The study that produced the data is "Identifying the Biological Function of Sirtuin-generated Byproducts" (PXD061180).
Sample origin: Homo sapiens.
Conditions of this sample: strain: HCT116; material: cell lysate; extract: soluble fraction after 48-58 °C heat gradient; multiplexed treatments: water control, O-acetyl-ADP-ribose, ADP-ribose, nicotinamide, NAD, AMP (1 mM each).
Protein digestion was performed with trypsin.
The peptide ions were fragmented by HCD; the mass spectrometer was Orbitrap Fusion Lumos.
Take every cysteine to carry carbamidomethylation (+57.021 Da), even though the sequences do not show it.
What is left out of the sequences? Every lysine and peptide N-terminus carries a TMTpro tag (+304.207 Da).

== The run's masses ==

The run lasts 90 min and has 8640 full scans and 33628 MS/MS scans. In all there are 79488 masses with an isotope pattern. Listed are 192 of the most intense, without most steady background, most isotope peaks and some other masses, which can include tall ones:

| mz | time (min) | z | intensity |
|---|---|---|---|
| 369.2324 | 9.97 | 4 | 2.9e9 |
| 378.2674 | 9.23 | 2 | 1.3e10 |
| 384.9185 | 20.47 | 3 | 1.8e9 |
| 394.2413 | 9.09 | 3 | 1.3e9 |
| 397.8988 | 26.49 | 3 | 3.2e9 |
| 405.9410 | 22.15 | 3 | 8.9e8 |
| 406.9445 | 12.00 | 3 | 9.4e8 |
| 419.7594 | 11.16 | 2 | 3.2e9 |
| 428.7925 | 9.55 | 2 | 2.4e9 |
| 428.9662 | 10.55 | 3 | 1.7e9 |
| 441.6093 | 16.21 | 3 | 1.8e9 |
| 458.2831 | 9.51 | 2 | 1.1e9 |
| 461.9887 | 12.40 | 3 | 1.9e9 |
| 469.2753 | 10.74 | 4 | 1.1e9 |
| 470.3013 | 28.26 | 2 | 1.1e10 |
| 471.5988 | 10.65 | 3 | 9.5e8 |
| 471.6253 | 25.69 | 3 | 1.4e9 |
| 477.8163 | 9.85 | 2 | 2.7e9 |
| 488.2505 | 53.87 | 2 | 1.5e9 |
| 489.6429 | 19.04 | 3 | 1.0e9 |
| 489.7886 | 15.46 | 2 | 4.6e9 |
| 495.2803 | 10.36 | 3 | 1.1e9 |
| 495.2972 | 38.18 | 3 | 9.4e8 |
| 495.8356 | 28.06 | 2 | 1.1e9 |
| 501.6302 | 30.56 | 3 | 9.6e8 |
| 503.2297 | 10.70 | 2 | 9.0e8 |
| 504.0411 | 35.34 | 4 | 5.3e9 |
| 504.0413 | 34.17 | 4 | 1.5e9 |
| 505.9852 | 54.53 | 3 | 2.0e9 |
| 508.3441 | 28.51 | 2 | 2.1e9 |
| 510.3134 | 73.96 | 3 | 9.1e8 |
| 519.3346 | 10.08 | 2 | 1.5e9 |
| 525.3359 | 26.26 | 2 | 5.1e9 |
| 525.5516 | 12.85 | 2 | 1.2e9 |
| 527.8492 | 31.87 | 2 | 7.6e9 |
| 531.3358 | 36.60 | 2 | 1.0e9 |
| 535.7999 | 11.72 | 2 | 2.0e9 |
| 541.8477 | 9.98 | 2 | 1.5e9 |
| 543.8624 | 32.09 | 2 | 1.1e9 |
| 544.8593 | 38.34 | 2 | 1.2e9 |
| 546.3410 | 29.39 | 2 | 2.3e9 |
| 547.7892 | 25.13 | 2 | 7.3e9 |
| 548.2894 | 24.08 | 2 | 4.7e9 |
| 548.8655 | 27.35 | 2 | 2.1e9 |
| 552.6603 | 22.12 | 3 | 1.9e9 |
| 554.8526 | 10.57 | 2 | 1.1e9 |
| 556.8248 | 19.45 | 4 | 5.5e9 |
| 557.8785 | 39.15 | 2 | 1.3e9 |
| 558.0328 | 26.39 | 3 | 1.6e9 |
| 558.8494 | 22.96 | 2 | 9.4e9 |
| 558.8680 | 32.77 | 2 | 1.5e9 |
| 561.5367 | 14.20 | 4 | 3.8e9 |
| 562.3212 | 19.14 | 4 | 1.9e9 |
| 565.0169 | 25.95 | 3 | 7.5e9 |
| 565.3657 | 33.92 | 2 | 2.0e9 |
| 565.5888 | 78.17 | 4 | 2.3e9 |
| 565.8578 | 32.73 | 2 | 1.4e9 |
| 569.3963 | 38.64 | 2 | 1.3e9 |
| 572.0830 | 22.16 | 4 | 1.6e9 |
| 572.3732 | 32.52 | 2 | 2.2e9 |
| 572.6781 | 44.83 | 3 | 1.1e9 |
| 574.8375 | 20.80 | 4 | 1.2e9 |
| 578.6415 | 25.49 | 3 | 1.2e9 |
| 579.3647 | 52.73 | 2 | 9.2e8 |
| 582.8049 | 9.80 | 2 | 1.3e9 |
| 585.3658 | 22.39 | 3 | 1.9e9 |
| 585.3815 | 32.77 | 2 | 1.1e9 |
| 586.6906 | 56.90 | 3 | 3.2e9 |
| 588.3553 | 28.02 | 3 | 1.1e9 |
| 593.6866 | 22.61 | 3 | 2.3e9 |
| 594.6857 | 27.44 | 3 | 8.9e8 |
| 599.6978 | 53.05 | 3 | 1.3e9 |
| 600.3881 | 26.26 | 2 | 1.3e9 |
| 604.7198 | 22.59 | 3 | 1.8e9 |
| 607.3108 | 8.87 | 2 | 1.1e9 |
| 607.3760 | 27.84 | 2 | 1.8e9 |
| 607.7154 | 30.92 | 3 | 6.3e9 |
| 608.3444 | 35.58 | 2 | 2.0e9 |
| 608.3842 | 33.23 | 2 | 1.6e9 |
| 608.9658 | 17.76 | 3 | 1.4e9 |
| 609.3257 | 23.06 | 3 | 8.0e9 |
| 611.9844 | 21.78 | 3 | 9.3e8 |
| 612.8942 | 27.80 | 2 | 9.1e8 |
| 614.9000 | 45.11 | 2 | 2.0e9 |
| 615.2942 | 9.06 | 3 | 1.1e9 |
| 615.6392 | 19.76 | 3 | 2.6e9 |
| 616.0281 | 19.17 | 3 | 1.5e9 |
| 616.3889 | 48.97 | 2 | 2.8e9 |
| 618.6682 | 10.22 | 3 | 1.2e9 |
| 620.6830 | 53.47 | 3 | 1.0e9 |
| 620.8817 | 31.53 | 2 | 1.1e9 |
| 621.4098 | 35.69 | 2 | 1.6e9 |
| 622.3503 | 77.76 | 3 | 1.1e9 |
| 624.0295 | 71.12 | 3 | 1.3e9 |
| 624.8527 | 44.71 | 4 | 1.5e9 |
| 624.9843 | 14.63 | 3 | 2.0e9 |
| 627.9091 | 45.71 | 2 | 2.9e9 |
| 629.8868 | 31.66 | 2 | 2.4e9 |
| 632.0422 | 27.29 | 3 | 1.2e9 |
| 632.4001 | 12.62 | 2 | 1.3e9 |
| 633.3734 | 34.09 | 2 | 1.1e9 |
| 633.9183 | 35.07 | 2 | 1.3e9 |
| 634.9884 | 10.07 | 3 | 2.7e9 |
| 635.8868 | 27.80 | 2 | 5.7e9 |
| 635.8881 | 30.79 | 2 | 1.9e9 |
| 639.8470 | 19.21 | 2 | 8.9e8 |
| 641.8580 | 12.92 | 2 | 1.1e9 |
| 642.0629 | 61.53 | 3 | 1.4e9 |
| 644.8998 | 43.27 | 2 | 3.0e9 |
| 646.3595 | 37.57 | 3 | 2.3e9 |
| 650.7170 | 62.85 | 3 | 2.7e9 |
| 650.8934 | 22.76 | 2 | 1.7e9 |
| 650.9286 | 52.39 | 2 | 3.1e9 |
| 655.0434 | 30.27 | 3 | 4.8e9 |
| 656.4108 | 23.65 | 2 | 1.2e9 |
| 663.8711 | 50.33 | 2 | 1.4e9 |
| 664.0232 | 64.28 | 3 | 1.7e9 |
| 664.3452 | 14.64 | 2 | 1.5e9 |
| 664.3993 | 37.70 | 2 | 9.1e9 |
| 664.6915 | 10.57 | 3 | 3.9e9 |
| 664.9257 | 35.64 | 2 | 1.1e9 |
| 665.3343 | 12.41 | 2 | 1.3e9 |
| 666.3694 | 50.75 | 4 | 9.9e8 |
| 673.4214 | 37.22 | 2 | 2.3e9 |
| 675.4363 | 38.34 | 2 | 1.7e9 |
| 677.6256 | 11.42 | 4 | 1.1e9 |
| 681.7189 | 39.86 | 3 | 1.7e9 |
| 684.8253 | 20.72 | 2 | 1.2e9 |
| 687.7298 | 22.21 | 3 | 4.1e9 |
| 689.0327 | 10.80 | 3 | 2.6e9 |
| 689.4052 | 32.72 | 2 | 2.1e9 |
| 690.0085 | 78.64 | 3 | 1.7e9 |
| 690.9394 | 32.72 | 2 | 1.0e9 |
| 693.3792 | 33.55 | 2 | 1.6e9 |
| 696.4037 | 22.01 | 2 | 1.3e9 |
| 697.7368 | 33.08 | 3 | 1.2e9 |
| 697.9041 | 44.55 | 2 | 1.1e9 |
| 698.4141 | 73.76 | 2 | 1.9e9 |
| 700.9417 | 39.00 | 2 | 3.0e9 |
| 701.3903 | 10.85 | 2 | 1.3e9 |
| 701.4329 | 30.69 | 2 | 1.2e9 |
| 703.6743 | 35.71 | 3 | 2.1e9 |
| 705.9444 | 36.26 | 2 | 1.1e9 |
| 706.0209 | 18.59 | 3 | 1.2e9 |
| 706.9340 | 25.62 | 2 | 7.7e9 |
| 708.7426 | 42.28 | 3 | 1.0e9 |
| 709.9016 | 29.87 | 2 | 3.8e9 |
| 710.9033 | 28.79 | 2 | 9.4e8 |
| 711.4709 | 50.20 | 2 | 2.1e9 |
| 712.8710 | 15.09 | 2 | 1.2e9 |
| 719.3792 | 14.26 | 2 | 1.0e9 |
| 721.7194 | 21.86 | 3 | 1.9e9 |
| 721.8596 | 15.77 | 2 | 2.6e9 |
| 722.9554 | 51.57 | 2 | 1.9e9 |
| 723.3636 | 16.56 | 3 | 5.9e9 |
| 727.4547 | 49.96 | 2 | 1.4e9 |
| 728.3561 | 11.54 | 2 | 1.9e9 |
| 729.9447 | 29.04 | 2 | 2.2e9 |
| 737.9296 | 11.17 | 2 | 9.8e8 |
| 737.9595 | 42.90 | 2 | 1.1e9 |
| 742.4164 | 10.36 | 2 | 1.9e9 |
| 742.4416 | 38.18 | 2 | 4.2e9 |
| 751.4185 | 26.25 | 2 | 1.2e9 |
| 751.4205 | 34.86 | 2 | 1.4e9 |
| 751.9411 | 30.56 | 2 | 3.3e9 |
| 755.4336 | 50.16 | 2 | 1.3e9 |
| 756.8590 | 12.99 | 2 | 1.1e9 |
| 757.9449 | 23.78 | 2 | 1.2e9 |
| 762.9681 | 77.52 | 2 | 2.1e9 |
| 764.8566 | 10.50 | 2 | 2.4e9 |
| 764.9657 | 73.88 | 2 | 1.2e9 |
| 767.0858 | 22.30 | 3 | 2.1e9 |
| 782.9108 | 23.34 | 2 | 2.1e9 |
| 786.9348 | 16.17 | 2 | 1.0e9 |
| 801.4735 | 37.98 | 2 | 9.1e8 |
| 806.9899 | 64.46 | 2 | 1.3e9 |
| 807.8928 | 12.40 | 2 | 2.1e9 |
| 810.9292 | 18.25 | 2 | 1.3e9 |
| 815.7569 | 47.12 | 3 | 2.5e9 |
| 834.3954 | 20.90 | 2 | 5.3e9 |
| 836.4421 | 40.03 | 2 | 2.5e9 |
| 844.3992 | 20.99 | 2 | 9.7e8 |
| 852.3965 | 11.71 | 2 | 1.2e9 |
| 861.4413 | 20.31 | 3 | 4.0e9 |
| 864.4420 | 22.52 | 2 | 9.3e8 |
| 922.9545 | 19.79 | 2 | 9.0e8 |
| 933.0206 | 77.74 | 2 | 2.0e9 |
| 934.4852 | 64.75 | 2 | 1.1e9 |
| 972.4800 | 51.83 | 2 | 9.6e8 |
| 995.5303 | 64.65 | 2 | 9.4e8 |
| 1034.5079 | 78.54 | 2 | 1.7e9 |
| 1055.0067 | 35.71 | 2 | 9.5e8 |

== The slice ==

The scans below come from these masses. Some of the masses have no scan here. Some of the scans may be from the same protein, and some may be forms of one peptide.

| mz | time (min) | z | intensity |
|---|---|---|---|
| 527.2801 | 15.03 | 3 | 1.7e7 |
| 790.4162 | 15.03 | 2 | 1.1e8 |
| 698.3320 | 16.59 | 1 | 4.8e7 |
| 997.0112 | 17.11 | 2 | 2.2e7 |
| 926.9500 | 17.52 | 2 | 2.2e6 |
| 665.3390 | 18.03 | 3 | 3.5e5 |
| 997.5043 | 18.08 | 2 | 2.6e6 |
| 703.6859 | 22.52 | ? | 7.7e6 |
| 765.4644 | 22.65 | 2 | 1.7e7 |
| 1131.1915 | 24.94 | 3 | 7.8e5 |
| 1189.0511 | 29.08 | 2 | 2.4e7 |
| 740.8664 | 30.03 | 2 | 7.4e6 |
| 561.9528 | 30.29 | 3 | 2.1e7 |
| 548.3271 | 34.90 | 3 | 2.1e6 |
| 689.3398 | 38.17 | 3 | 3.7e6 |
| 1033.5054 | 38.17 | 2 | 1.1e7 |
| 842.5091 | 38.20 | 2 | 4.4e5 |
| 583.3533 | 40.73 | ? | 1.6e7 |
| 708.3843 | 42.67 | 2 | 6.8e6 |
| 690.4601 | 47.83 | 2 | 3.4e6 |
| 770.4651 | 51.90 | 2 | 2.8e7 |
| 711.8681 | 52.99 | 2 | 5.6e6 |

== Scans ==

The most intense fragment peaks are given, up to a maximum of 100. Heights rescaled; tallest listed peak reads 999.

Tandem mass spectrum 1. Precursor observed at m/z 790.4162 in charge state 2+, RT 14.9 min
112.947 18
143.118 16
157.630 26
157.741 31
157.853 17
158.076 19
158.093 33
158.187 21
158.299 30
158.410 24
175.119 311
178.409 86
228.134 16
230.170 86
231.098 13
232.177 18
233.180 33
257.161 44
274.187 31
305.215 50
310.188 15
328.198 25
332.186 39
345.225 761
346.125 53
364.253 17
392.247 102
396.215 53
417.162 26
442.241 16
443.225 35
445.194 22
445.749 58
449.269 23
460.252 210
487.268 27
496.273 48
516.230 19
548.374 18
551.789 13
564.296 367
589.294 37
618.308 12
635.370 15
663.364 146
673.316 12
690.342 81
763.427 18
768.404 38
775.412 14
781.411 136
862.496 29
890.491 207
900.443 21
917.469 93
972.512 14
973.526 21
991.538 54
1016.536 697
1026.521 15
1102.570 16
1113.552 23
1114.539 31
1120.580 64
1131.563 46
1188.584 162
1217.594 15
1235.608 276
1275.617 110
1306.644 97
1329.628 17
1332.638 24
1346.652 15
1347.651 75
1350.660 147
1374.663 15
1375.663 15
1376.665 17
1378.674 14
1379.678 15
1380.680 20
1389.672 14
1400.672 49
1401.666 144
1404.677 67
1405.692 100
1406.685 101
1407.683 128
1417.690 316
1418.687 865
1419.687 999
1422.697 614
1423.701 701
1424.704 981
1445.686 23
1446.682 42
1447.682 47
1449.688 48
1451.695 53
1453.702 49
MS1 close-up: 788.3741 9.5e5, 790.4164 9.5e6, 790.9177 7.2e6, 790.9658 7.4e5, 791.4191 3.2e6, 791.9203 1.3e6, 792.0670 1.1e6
Hits:
  SGDVQVTEDAVR (firm, 99%)
What each peak is: 175.119 y1, 274.187 y2, 345.225 y3, 460.252 y4, 589.294 y5, 690.342 y6, 917.469 y8, 1016.536 y9, 1131.563 y10, 1188.584 y11, 392.247 b1, 449.269 b2, 564.296 b3, 663.364 b4, 890.491 b6, 991.538 b7, 1120.580 b8, 1235.608 b9, 1306.644 b10, 158.093 y1-NH3, 257.161 y2-NH3, 328.198 y3-NH3, 442.241 y4-H2O, 443.225 y4-NH3, 673.316 y6-NH3, 900.443 y8-NH3, 1113.552 y10-H2O, 1114.539 y10-NH3, 973.526 b7-H2O, 1102.570 b8-H2O, 1217.594 b9-H2O, 364.253 a1, 635.370 a4, 862.496 a6, 781.411 prec-H2O++, 346.125 int. TED, 417.162 int. TEDA, 445.194 int. VTED, 305.215 whole tag

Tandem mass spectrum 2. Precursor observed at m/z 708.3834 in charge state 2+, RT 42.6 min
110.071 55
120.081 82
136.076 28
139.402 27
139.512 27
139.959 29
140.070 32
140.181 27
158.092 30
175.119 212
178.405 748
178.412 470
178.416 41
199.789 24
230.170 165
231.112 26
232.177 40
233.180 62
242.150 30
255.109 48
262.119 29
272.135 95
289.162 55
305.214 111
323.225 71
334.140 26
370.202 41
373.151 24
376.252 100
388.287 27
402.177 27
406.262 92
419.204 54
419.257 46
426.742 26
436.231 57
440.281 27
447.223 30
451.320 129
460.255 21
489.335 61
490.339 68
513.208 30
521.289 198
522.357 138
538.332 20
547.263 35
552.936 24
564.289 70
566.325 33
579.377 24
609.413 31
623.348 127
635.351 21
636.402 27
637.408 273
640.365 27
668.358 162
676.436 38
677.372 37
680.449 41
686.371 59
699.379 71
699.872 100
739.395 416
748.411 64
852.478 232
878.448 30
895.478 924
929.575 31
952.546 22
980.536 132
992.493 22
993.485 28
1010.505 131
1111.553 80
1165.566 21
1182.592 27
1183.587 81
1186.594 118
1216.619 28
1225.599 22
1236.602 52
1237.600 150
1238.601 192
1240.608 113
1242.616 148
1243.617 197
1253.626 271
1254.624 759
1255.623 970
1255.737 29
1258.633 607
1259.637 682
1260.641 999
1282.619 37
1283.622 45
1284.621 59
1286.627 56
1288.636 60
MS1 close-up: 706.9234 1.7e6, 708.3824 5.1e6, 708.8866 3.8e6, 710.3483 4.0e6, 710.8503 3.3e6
Hits:
  TDFAIQFNR (firm, 99%)
What each peak is: 175.119 y1, 289.162 y2, 436.231 y3, 564.289 y4, 677.372 y5, 748.411 y6, 895.478 y7, 1010.505 y8, 406.262 b1, 521.289 b2, 668.358 b3, 739.395 b4, 852.478 b5, 980.536 b6, 158.092 y1-NH3, 272.135 y2-NH3, 419.204 y3-NH3, 547.263 y4-NH3, 878.448 y7-NH3, 992.493 y8-H2O, 993.485 y8-NH3, 640.365 a3, 952.546 a6, 699.379 prec-H2O++, 699.872 prec-NH3++, 334.140 int. DFA, 447.223 int. DFAI, 460.255 int. FAIQ, 120.081 Imm-F, 305.214 whole tag

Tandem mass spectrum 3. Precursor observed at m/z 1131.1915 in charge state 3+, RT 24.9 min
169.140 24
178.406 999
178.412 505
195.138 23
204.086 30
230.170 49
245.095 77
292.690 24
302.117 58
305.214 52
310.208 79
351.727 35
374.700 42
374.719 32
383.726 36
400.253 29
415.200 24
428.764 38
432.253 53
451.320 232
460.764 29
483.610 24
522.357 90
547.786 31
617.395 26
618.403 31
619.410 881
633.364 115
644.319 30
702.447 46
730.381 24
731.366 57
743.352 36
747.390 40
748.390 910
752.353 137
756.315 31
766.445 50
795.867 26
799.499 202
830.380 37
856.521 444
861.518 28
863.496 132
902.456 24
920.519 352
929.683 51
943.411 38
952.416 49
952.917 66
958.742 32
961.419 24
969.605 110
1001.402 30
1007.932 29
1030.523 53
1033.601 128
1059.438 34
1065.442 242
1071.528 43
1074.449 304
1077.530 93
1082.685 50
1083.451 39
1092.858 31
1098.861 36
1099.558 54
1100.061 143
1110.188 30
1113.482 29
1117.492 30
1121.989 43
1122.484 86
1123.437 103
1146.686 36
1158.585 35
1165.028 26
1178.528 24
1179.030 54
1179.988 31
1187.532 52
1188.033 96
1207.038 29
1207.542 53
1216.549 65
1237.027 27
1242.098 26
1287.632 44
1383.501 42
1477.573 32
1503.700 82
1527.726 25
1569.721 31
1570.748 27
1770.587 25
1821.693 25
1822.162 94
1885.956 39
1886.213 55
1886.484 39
Hits:
  GRDDPGQQETDSS[Phospho]EDEDIIGPM[Oxidation]PAK (good, 90%)
  GRDDPGQQETDS[Phospho]SEDEDIIGPM[Oxidation]PAK (speculative, 10%)
Positional isomers that this scan does not fully resolve.
What each peak is for the first candidate: 451.320 y1, 522.357 y2, 619.410 y3, 310.208 y3++, 766.445 y4, 383.726 y4++, 863.496 y5, 432.253 y5++, 920.519 y6, 460.764 y6++, 1033.601 y7, 1146.686 y8, 1117.492 y17++, 958.742 y23+++, 633.364 b3, 748.390 b4, 374.700 b4++, 1030.523 b7, 1158.585 b8, 1287.632 b9, 644.319 b9++, 1503.700 b11, 752.353 b11++, 795.867 b12++, 1001.402 b15++, 1123.437 b17++, 1179.988 b18++, 702.447 y4-CH4SO, 351.727 y4-CH4SO++, 799.499 y5-CH4SO, 400.253 y5-CH4SO++, 856.521 y6-CH4SO, 428.764 y6-CH4SO++, 969.605 y7-CH4SO, 1082.685 y8-CH4SO, 1237.027 y19-NH3++, 730.381 b4-H2O, 731.366 b4-NH3, 743.352 b11-H2O++, 830.380 b13-H3PO4++, 952.416 b15-H3PO4++, 1074.449 b17-H3PO4++, 1187.532 b19-H3PO4++, 245.095 int. PM[Oxidation], 302.117 int. GPM[Oxidation], 415.200 int. IGPM[Oxidation], 305.214 whole tag, 952.917 b15-H3PO4++ M+1, 1188.033 b19-H3PO4++ M+1

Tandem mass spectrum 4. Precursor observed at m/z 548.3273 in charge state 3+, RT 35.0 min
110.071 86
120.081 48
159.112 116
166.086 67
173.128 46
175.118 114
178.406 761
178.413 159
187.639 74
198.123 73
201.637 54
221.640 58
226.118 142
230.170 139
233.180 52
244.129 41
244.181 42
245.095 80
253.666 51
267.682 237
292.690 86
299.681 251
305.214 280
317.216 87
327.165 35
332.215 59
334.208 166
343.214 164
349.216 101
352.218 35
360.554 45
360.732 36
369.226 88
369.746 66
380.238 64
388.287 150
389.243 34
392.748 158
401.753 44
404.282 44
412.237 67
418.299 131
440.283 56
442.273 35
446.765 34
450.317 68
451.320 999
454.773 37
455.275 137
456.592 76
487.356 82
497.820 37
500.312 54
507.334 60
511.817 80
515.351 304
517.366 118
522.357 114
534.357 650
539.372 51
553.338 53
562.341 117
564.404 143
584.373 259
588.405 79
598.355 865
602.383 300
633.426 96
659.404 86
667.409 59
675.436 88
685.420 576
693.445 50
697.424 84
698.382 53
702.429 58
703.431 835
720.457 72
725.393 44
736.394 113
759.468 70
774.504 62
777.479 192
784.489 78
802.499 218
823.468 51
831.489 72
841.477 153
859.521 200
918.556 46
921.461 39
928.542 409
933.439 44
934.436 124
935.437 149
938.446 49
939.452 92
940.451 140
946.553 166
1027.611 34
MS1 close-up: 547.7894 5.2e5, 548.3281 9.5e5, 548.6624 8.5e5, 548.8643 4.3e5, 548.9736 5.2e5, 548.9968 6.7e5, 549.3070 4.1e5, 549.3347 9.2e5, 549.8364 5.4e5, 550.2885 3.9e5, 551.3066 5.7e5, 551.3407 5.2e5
Hits:
  PLSTVGSVM[Oxidation]K (firm, 98%)
What each peak is: 451.320 y1, 598.355 y2, 299.681 y2++, 697.424 y3, 349.216 y3++, 841.477 y5, 515.351 b2, 602.383 b3, 703.431 b4, 802.499 b5, 859.521 b6, 946.553 b7, 534.357 y2-CH4SO, 267.682 y2-CH4SO++, 633.426 y3-CH4SO, 317.216 y3-CH4SO++, 720.457 y4-CH4SO, 777.479 y5-CH4SO, 823.468 y5-H2O, 412.237 y5-H2O++, 584.373 b3-H2O, 685.420 b4-H2O, 784.489 b5-H2O, 928.542 b7-H2O, 1027.611 b8-H2O, 487.356 a2, 675.436 a4, 774.504 a5, 918.556 a7, 226.118 int. VGS-H2O, 244.129 int. VGS, 305.214 whole tag

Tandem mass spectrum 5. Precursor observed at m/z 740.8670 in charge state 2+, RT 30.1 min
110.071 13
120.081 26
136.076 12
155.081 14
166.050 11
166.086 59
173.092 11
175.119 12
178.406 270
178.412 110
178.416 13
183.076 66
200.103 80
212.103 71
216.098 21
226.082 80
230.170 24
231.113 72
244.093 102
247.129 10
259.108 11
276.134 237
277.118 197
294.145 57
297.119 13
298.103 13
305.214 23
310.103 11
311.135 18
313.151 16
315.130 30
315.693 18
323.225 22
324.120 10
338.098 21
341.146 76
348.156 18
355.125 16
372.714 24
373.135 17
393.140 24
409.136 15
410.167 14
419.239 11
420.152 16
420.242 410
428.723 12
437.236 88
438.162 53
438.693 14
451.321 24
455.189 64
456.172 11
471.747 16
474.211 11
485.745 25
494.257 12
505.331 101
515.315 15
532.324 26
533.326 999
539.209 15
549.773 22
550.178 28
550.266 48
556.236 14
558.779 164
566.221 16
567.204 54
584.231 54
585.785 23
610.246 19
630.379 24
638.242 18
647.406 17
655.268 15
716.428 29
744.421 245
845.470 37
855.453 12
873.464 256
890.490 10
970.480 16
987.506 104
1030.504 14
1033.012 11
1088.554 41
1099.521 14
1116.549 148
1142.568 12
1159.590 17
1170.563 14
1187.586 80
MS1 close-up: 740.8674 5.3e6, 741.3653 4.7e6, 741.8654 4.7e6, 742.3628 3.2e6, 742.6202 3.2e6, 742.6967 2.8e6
Hits:
  DIPNENEAQF (firm, 99%)
What each peak is: 166.086 y1, 294.145 y2, 420.242 b1, 533.326 b2, 630.379 b3, 744.421 b4, 873.464 b5, 987.506 b6, 1116.549 b7, 1187.586 b8, 276.134 y2-H2O, 277.118 y2-NH3, 348.156 y3-NH3, 515.315 b2-H2O, 855.453 b5-H2O, 970.480 b6-NH3, 1099.521 b7-NH3, 1170.563 b8-NH3, 505.331 a2, 716.428 a4, 845.470 a5, 1088.554 a7, 1159.590 a8, 200.103 int. AQ, 212.103 int. PN, 216.098 int. NE-CO, 226.082 int. NE-H2O, 244.093 int. NE, 297.119 int. NEA-H2O, 315.130 int. NEA, 341.146 int. PNE, 355.125 int. ENE-H2O, 373.135 int. ENE, 455.189 int. PNEN, 584.231 int. PNENE, 655.268 int. PNENEA, 120.081 Imm-F, 305.214 whole tag

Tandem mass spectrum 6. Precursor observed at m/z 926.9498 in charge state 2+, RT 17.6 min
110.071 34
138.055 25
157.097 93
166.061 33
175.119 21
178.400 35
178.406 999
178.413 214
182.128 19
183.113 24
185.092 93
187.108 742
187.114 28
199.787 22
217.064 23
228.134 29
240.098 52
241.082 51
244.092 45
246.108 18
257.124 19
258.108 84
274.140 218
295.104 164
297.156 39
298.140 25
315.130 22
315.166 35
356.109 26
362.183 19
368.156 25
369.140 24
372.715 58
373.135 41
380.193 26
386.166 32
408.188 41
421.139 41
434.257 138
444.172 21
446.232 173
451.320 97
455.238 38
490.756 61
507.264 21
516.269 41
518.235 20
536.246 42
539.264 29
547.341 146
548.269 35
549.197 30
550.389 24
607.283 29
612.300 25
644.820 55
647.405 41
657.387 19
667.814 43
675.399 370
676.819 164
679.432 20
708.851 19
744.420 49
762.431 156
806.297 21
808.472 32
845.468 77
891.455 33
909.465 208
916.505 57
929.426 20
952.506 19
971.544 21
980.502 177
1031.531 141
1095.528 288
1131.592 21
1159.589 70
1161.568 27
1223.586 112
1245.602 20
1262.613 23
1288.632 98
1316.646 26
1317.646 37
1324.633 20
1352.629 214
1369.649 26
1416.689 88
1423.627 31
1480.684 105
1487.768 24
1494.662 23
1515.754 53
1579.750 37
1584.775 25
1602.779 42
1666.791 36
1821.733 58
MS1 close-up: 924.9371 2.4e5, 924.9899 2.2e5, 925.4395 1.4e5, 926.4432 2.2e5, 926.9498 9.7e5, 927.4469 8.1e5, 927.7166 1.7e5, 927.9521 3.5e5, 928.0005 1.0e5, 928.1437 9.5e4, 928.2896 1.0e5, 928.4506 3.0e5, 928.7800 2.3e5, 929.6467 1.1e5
Hits:
  ELQSM[Oxidation]ADQEQVSPA (firm, 99%)
What each peak is: 187.108 y2, 274.140 y3, 434.257 b1, 547.341 b2, 675.399 b3, 762.431 b4, 909.465 b5, 980.502 b6, 1095.528 b7, 1223.586 b8, 1352.629 b9, 1480.684 b10, 1579.750 b11, 1666.791 b12, 612.300 y6-H2O, 657.387 b3-H2O, 744.420 b4-H2O, 845.468 b5-CH4SO, 891.455 b5-H2O, 916.505 b6-CH4SO, 1031.531 b7-CH4SO, 1159.589 b8-CH4SO, 1288.632 b9-CH4SO, 1416.689 b10-CH4SO, 1515.754 b11-CH4SO, 647.405 a3, 952.506 a6, 1324.633 a9, 157.097 int. SP-CO, 185.092 int. SP, 228.134 int. QV, 240.098 int. QE-H2O, 244.092 int. DQ, 258.108 int. QE, 297.156 int. QVS-H2O, 315.130 int. ADQ, 315.166 int. QVS, 368.156 int. QEQ-H2O, 373.135 int. DQE, 386.166 int. QEQ, 421.139 int. SM[Oxidation]AD, 444.172 int. ADQE

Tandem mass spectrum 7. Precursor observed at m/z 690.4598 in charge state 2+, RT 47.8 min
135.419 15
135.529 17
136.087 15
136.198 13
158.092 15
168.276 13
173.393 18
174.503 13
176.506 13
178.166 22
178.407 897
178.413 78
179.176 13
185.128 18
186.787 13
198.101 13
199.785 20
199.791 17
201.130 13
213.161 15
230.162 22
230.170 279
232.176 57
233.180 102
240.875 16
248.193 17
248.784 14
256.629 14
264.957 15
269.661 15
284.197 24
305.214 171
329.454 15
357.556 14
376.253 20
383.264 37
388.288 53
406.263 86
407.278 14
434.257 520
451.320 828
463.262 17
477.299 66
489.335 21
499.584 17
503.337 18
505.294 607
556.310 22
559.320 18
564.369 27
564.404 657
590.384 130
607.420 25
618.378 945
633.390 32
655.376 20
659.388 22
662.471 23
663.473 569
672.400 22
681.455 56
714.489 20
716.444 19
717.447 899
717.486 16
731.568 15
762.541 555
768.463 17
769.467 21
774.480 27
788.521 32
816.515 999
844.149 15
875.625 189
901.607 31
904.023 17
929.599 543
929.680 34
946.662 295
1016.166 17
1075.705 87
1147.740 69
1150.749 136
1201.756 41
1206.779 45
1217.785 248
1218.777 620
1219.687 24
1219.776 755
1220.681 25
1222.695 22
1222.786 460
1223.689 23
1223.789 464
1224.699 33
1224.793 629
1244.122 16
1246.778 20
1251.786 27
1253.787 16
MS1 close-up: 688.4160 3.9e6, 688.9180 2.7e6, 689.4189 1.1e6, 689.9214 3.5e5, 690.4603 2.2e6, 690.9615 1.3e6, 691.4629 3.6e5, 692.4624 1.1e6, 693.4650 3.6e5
Hits:
  EAIVVIK (firm, 99%)
What each peak is: 451.320 y1, 564.404 y2, 663.473 y3, 762.541 y4, 875.625 y5, 946.662 y6, 434.257 b1, 505.294 b2, 618.378 b3, 717.447 b4, 816.515 b5, 929.599 b6, 406.263 a1, 477.299 a2, 590.384 a3, 788.521 a5, 901.607 a6, 681.455 prec-H2O++, 185.128 int. AI, 213.161 int. IV, 284.197 int. AIV, 383.264 int. AIVV, 305.214 whole tag

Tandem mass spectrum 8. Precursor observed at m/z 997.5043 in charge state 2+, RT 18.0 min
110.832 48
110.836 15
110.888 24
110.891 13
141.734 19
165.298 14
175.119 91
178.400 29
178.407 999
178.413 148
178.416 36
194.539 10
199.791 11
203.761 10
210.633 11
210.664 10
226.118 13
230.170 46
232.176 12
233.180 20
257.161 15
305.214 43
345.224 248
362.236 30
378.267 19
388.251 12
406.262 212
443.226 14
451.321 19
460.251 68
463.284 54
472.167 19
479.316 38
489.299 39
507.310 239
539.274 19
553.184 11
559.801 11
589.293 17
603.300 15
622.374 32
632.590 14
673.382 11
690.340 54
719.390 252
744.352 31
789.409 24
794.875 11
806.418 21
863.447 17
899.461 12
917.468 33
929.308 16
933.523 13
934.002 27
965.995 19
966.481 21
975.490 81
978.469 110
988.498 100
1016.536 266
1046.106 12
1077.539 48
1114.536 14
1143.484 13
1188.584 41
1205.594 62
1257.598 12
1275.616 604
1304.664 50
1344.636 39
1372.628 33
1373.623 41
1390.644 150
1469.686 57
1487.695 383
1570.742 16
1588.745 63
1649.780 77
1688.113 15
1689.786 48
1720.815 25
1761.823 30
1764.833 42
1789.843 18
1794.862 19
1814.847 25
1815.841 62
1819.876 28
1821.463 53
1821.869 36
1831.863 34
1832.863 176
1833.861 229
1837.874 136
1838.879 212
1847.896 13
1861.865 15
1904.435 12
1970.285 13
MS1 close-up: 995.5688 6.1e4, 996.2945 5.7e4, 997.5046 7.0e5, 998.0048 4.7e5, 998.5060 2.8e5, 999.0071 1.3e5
Relative to scan 1, the neutral mass is about 414.18 Da heavier. Recurring here: scan 1's y1, y3, y4, y5, y6, y8, y9 and y11. Moved by the same mass: scan 1's b1 to 806.418 (b5 here), b2 to 863.447 (b6 here), b3 to 978.469 (b7 here), b4 to 1077.539 (b8 here), b6 to 1304.664 (b10 here).
Hits:
  TTPN[Deamidated]SGDVQVTEDAVR (firm, 99%)
What each peak is: 175.119 y1, 345.224 y3, 460.251 y4, 589.293 y5, 690.340 y6, 789.409 y7, 917.468 y8, 1016.536 y9, 1188.584 y11, 1275.616 y12, 1390.644 y13, 1487.695 y14, 744.352 y14++, 1588.745 y15, 794.875 y15++, 406.262 b1, 507.310 b2, 719.390 b4, 806.418 b5, 863.447 b6, 978.469 b7, 1077.539 b8, 1205.594 b9, 1304.664 b10, 1649.780 b13, 1720.815 b14, 1819.876 b15, 257.161 y2-NH3, 443.226 y4-NH3, 899.461 y8-H2O, 1114.536 y10-NH3, 1257.598 y12-H2O, 1372.628 y13-H2O, 1373.623 y13-NH3, 1469.686 y14-H2O, 1570.742 y15-H2O, 489.299 b2-H2O, 378.267 a1, 479.316 a2, 988.498 prec-H2O++, 472.167 int. PN[Deamidated]SGD, 305.214 whole tag

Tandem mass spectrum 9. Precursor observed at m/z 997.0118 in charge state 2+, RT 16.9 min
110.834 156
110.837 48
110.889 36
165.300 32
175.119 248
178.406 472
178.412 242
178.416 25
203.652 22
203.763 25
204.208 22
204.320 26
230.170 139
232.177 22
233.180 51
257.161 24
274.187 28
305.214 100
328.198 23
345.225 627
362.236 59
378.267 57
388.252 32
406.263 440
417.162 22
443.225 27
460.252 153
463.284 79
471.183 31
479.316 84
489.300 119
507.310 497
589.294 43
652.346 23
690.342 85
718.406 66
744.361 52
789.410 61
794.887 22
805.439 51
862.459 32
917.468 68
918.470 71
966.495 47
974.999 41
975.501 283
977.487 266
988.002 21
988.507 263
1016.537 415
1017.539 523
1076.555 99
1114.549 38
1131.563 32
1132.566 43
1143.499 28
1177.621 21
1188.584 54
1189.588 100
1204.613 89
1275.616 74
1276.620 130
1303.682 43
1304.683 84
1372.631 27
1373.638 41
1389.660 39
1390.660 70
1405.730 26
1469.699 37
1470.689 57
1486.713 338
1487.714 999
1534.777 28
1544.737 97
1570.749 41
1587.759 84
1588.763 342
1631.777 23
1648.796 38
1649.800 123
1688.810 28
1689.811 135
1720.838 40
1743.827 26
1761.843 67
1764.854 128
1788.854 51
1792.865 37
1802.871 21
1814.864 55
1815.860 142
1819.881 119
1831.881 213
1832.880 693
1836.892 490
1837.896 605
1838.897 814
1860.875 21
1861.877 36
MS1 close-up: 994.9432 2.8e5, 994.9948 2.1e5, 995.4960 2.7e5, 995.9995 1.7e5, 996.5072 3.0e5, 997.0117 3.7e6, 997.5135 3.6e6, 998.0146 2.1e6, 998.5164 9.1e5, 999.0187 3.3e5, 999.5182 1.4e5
Compared with scan 8, this peptide measures about 0.98 Da lighter. Shared peaks include that scan's y4, y5, y6, y7, y8, y9, y11 and y12. Moved by the same mass: scan 8's b4 to 718.406, b5 to 805.439, b6 to 862.459, b7 to 977.487, b8 to 1076.555.
Hits:
  TTPNSGDVQVTEDAVR (firm, 99%)
What each peak is: 175.119 y1, 274.187 y2, 345.225 y3, 460.252 y4, 589.294 y5, 690.342 y6, 789.410 y7, 917.468 y8, 1016.537 y9, 1131.563 y10, 1188.584 y11, 1275.616 y12, 1389.660 y13, 1486.713 y14, 1587.759 y15, 406.263 b1, 507.310 b2, 718.406 b4, 805.439 b5, 862.459 b6, 977.487 b7, 1076.555 b8, 1204.613 b9, 1303.682 b10, 1648.796 b13, 257.161 y2-NH3, 328.198 y3-NH3, 443.225 y4-NH3, 1372.631 y13-NH3, 1469.699 y14-NH3, 489.300 b2-H2O, 1631.777 b13-NH3, 378.267 a1, 479.316 a2, 988.002 prec-H2O++, 988.507 prec-NH3++, 417.162 int. TEDA, 471.183 int. PNSGD, 305.214 whole tag, 918.470 y8 M+1, 1017.539 y9 M+1, 1132.566 y10 M+1, 1373.638 y13-NH3 M+1

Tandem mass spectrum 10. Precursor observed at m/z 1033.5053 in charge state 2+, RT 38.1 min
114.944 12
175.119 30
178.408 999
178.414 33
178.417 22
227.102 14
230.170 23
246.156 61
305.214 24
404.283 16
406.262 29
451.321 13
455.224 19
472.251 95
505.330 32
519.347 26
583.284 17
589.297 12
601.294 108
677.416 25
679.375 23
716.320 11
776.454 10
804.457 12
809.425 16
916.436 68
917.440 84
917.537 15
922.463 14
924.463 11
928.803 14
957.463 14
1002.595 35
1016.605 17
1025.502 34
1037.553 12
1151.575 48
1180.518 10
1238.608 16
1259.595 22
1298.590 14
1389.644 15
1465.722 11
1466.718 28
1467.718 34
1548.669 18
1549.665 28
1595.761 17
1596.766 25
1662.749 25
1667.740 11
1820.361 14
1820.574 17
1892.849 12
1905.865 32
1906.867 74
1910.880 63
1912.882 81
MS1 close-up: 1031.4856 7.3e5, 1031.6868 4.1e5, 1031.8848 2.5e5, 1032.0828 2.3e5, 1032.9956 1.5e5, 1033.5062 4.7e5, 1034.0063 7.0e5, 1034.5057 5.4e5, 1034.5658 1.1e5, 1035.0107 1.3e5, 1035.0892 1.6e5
Hits:
  TLCENLDSLDEPEAR (firm, 99%)
What each peak is: 175.119 y1, 246.156 y2, 472.251 y4, 601.294 y5, 716.320 y6, 916.436 y8, 406.262 b1, 519.347 b2, 679.375 b3, 922.463 b5, 1465.722 b10, 455.224 y4-NH3, 583.284 y5-H2O, 305.214 whole tag

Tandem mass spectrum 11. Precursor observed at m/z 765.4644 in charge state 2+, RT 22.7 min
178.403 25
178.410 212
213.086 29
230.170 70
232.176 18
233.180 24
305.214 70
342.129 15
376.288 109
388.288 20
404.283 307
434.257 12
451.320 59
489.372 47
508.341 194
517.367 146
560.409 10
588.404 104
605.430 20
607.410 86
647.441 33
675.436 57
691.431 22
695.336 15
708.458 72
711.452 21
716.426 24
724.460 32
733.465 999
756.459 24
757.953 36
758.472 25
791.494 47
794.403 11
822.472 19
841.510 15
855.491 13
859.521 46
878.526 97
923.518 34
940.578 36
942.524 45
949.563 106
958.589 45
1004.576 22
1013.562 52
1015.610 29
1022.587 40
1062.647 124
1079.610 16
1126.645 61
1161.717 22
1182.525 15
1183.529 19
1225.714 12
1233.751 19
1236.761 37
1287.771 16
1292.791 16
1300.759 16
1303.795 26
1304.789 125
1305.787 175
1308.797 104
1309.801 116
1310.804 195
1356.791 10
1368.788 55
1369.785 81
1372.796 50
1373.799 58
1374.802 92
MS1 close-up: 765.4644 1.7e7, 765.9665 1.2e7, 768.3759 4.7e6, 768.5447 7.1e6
Hits:
  VIASM[Oxidation]TVGK (firm, 99%)
What each peak is: 451.320 y1, 508.341 y2, 607.410 y3, 708.458 y4, 855.491 y5, 942.524 y6, 1013.562 y7, 1126.645 y8, 404.283 b1, 517.367 b2, 588.404 b3, 675.436 b4, 822.472 b5, 923.518 b6, 1022.587 b7, 1079.610 b8, 691.431 y4-NH3, 791.494 y5-CH4SO, 878.526 y6-CH4SO, 949.563 y7-CH4SO, 1062.647 y8-CH4SO, 758.472 b5-CH4SO, 859.521 b6-CH4SO, 958.589 b7-CH4SO, 1004.576 b7-H2O, 1015.610 b8-CH4SO, 376.288 a1, 489.372 a2, 560.409 a3, 647.441 a4, 733.465 prec-CH4SO++, 756.459 prec-H2O++, 305.214 whole tag

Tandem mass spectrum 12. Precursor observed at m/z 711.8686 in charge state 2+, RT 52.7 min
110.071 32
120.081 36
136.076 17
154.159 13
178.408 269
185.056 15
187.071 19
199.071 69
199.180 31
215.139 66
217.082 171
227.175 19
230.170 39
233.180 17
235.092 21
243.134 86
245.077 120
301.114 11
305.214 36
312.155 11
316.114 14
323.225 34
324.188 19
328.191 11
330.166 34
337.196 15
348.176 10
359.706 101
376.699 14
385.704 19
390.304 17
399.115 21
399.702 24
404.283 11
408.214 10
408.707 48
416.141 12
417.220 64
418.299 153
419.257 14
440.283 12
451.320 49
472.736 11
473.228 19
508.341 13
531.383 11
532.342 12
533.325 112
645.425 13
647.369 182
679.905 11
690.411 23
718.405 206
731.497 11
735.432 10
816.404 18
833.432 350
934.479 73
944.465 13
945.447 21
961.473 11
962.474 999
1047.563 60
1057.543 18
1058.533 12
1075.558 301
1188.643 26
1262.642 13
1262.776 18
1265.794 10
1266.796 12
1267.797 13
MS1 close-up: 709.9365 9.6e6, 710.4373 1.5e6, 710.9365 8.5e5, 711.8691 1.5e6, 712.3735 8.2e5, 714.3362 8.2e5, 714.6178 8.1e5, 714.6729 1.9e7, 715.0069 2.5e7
Hits:
  IDNADELLES (firm, 99%)
What each peak is: 235.092 y2, 348.176 y3, 418.299 b1, 533.325 b2, 647.369 b3, 718.405 b4, 833.432 b5, 962.474 b6, 1075.558 b7, 1188.643 b8, 217.082 y2-H2O, 330.166 y3-H2O, 816.404 b5-NH3, 944.465 b6-H2O, 945.447 b6-NH3, 1057.543 b7-H2O, 1058.533 b7-NH3, 390.304 a1, 690.411 a4, 934.479 a6, 1047.563 a7, 187.071 int. AD, 199.180 int. LL-CO, 215.139 int. EL-CO, 227.175 int. LL, 243.134 int. EL, 245.077 int. DE, 301.114 int. DNA, 316.114 int. ADE, 416.141 int. DNAD, 305.214 whole tag

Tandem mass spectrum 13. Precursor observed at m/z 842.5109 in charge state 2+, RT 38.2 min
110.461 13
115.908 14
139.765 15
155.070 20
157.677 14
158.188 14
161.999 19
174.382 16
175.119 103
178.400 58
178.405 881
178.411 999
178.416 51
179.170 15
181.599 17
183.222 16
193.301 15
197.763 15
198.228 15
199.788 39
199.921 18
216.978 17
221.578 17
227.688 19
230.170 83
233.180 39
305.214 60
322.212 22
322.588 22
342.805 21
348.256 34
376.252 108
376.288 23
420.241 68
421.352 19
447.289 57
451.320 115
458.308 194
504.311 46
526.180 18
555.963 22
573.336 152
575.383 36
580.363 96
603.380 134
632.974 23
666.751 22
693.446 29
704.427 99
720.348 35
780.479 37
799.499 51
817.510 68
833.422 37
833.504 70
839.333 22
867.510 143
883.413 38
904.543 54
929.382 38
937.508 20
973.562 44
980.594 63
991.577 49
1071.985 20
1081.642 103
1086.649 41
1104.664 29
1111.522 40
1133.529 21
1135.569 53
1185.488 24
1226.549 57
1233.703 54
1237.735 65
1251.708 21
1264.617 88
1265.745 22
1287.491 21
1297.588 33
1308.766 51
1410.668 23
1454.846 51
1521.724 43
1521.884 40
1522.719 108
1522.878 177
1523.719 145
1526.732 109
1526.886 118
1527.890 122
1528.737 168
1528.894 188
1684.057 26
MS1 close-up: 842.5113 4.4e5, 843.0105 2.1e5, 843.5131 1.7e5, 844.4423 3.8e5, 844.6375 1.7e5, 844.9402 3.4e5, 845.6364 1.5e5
Hits:
  AAGVTISSIEK (firm, 99%)
What each peak is: 451.320 y1, 580.363 y2, 693.446 y3, 780.479 y4, 867.510 y5, 980.594 y6, 1081.642 y7, 1237.735 y9, 1308.766 y10, 376.252 b1, 447.289 b2, 504.311 b3, 603.380 b4, 704.427 b5, 817.510 b6, 904.543 b7, 991.577 b8, 1104.664 b9, 1233.703 b10, 799.499 b6-H2O, 973.562 b8-H2O, 1086.649 b9-H2O, 348.256 a1, 575.383 a4, 833.504 prec-H2O++, 305.214 whole tag

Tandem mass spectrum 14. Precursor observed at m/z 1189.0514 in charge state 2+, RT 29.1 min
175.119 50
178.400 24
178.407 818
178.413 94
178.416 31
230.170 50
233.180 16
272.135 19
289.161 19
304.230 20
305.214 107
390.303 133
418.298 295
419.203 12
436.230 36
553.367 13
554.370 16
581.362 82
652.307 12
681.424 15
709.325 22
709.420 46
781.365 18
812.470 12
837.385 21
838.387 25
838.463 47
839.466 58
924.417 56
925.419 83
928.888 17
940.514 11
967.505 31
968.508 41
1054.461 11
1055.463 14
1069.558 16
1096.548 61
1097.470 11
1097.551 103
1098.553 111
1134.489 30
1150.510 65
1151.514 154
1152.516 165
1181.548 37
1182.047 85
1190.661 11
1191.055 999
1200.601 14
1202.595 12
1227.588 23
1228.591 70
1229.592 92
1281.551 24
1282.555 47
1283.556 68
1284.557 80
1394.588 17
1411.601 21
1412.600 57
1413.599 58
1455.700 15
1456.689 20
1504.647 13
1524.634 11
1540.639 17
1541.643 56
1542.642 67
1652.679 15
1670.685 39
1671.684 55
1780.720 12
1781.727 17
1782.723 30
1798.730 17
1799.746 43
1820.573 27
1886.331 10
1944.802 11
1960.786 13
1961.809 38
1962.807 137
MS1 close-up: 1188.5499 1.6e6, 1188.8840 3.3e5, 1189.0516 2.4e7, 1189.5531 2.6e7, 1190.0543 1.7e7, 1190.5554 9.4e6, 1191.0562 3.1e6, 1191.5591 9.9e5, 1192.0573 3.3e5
Hits:
  IYQEEEMPESGAGSEFNR (firm, 99%)
What each peak is: 175.119 y1, 289.161 y2, 436.230 y3, 652.307 y5, 709.325 y6, 837.385 y8, 924.417 y9, 1150.510 y11, 1281.551 y12, 418.298 b1, 581.362 b2, 709.420 b3, 838.463 b4, 967.505 b5, 1096.548 b6, 1227.588 b7, 272.135 y2-NH3, 419.203 y3-NH3, 390.303 a1, 553.367 a2, 681.424 a3, 305.214 whole tag

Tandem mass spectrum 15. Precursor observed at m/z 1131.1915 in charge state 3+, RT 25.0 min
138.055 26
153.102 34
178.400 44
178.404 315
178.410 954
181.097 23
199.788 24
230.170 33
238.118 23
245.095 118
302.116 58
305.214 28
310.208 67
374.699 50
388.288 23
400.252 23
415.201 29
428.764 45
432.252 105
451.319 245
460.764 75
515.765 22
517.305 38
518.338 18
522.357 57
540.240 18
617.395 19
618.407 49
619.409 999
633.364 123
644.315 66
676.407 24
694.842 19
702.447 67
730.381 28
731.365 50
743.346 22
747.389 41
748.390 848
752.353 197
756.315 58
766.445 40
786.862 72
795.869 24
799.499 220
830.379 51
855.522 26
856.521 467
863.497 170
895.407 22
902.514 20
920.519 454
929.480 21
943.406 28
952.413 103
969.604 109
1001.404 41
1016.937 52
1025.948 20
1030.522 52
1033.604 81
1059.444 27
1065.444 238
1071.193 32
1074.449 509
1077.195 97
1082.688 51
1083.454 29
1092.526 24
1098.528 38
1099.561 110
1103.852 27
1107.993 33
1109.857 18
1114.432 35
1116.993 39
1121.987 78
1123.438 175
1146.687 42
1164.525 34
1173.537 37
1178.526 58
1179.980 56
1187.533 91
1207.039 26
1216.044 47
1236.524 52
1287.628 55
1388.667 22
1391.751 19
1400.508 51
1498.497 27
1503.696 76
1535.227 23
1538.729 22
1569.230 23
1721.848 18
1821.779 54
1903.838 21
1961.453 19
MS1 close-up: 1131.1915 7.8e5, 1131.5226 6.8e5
The same precursor as scan 3 and at about the same time. A modification may sit on another residue here, which would move the fragments between the two sites. Shared peaks include that scan's y3++, y4, y5, y5++, y6, y6++, y7 and y8.
Hits:
  GRDDPGQQETDS[Phospho]SEDEDIIGPM[Oxidation]PAK (fair, 70%)
  GRDDPGQQETDSS[Phospho]EDEDIIGPM[Oxidation]PAK (speculative, 25%)
Positional isomers that this scan does not fully resolve.
What each peak is for the first candidate: 451.319 y1, 522.357 y2, 619.409 y3, 310.208 y3++, 766.445 y4, 863.497 y5, 432.252 y5++, 920.519 y6, 460.764 y6++, 1033.604 y7, 517.305 y7++, 1146.687 y8, 1721.848 y13, 518.338 b2, 633.364 b3, 748.390 b4, 374.699 b4++, 1030.522 b7, 515.765 b7++, 1287.628 b9, 644.315 b9++, 1388.667 b10, 694.842 b10++, 1503.696 b11, 752.353 b11++, 1001.404 b15++, 1123.438 b17++, 1179.980 b18++, 1236.524 b19++, 702.447 y4-CH4SO, 799.499 y5-CH4SO, 400.252 y5-CH4SO++, 856.521 y6-CH4SO, 428.764 y6-CH4SO++, 969.604 y7-CH4SO, 1082.688 y8-CH4SO, 730.381 b4-H2O, 731.365 b4-NH3, 743.346 b11-H2O++, 786.862 b12-H3PO4++, 830.379 b13-H3PO4++, 1903.838 b15-H3PO4, 952.413 b15-H3PO4++, 1016.937 b16-H3PO4++, 1074.449 b17-H3PO4++, 1114.432 b17-H2O++, 1187.533 b19-H3PO4++, 1216.044 b20-H3PO4++, 1098.528 prec-H3PO4+++, 1109.857 prec-CH4SO+++, 245.095 int. PM[Oxidation], 302.116 int. GPM[Oxidation], 415.201 int. IGPM[Oxidation], 540.240 int. PGQQE, 305.214 whole tag

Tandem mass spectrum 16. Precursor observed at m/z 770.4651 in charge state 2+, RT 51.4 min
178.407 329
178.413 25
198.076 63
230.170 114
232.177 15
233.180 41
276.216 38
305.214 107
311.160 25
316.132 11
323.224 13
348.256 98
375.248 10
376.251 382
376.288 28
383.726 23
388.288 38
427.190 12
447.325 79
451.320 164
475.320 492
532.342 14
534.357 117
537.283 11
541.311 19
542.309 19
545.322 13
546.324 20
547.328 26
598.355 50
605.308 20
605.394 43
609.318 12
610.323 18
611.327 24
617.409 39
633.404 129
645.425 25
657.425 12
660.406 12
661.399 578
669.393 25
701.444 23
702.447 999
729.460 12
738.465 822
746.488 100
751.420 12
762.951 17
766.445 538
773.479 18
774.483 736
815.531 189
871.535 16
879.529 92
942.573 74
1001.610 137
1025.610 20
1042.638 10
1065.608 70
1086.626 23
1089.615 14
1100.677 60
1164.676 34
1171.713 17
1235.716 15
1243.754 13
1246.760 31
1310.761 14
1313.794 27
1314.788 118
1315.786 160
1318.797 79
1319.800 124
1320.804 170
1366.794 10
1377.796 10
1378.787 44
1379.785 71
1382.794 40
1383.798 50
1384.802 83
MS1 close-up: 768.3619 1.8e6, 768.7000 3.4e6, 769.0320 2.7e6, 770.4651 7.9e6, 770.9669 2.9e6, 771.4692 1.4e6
Hits:
  AVWLPAM[Oxidation]K (firm, 99%)
What each peak is: 451.320 y1, 598.355 y2, 669.393 y3, 766.445 y4, 383.726 y4++, 879.529 y5, 1065.608 y6, 1164.676 y7, 376.251 b1, 475.320 b2, 661.399 b3, 774.483 b4, 871.535 b5, 942.573 b6, 1089.615 b7, 534.357 y2-CH4SO, 605.394 y3-CH4SO, 702.447 y4-CH4SO, 815.531 y5-CH4SO, 1001.610 y6-CH4SO, 1100.677 y7-CH4SO, 1025.610 b7-CH4SO, 348.256 a1, 447.325 a2, 633.404 a3, 746.488 a4, 738.465 prec-CH4SO++, 316.132 int. PAM[Oxidation], 305.214 whole tag

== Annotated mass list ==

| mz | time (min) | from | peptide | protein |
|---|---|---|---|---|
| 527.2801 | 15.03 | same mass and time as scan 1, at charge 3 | SGDVQVTEDAVR | GTF2F1 |
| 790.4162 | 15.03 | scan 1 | SGDVQVTEDAVR | GTF2F1 |
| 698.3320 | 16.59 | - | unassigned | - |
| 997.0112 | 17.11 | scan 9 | TTPNSGDVQVTEDAVR | GTF2F1 |
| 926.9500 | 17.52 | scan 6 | ELQSM[Oxidation]ADQEQVSPA | PYCR1 |
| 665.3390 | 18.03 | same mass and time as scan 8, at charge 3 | TTPN[Deamidated]SGDVQVTEDAVR | GTF2F1 |
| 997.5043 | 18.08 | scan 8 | TTPN[Deamidated]SGDVQVTEDAVR | GTF2F1 |
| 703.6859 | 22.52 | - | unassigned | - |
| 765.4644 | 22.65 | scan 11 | VIASM[Oxidation]TVGK | AP1B1 |
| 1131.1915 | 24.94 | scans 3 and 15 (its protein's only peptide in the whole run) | GRDDPGQQETDSS[Phospho]EDEDIIGPM[Oxidation]PAK (site uncertain) | GPALPP1 (rests on one peptide) |
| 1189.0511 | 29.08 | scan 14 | IYQEEEMPESGAGSEFNR | GTF2F1 |
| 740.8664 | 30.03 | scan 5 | DIPNENEAQF | AP1B1 |
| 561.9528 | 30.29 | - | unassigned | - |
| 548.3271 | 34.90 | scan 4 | PLSTVGSVM[Oxidation]K | AP1B1 |
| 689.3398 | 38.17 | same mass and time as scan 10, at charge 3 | TLCENLDSLDEPEAR | AP1B1 |
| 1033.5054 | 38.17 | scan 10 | TLCENLDSLDEPEAR | AP1B1 |
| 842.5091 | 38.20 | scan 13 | AAGVTISSIEK | PYCR1 |
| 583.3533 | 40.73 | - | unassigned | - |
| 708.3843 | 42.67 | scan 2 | TDFAIQFNR | AP1B1 |
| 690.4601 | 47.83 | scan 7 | EAIVVIK | AP1B1 |
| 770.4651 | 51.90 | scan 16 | AVWLPAM[Oxidation]K | AP1B1 |
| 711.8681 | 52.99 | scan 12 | IDNADELLES | AP1B1 (or a close relative) |

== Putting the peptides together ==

- Scans 1, 8, 9 and 14: 3 peptides of General transcription factor IIF subunit 1 (GTF2F1, P35269). These scans cover residues 56-73 and 445-460 of its 517 residues.
- Scans 2, 4, 5, 7, 10, 11, 12 and 16: 8 peptides of AP-1 complex subunit beta-1 (AP1B1, Q10567). These scans cover residues 37-45, 409-415, 431-445, 459-468, 721-728, 760-768, 796-805 and 852-861 of its 949 residues. 1 of the peptides could also come from a close relative.
- Scans 6 and 13: 2 peptides of Pyrroline-5-carboxylate reductase 1, mitochondrial (PYCR1, P32322). These scans cover residues 96-106 and 267-280 of its 319 residues.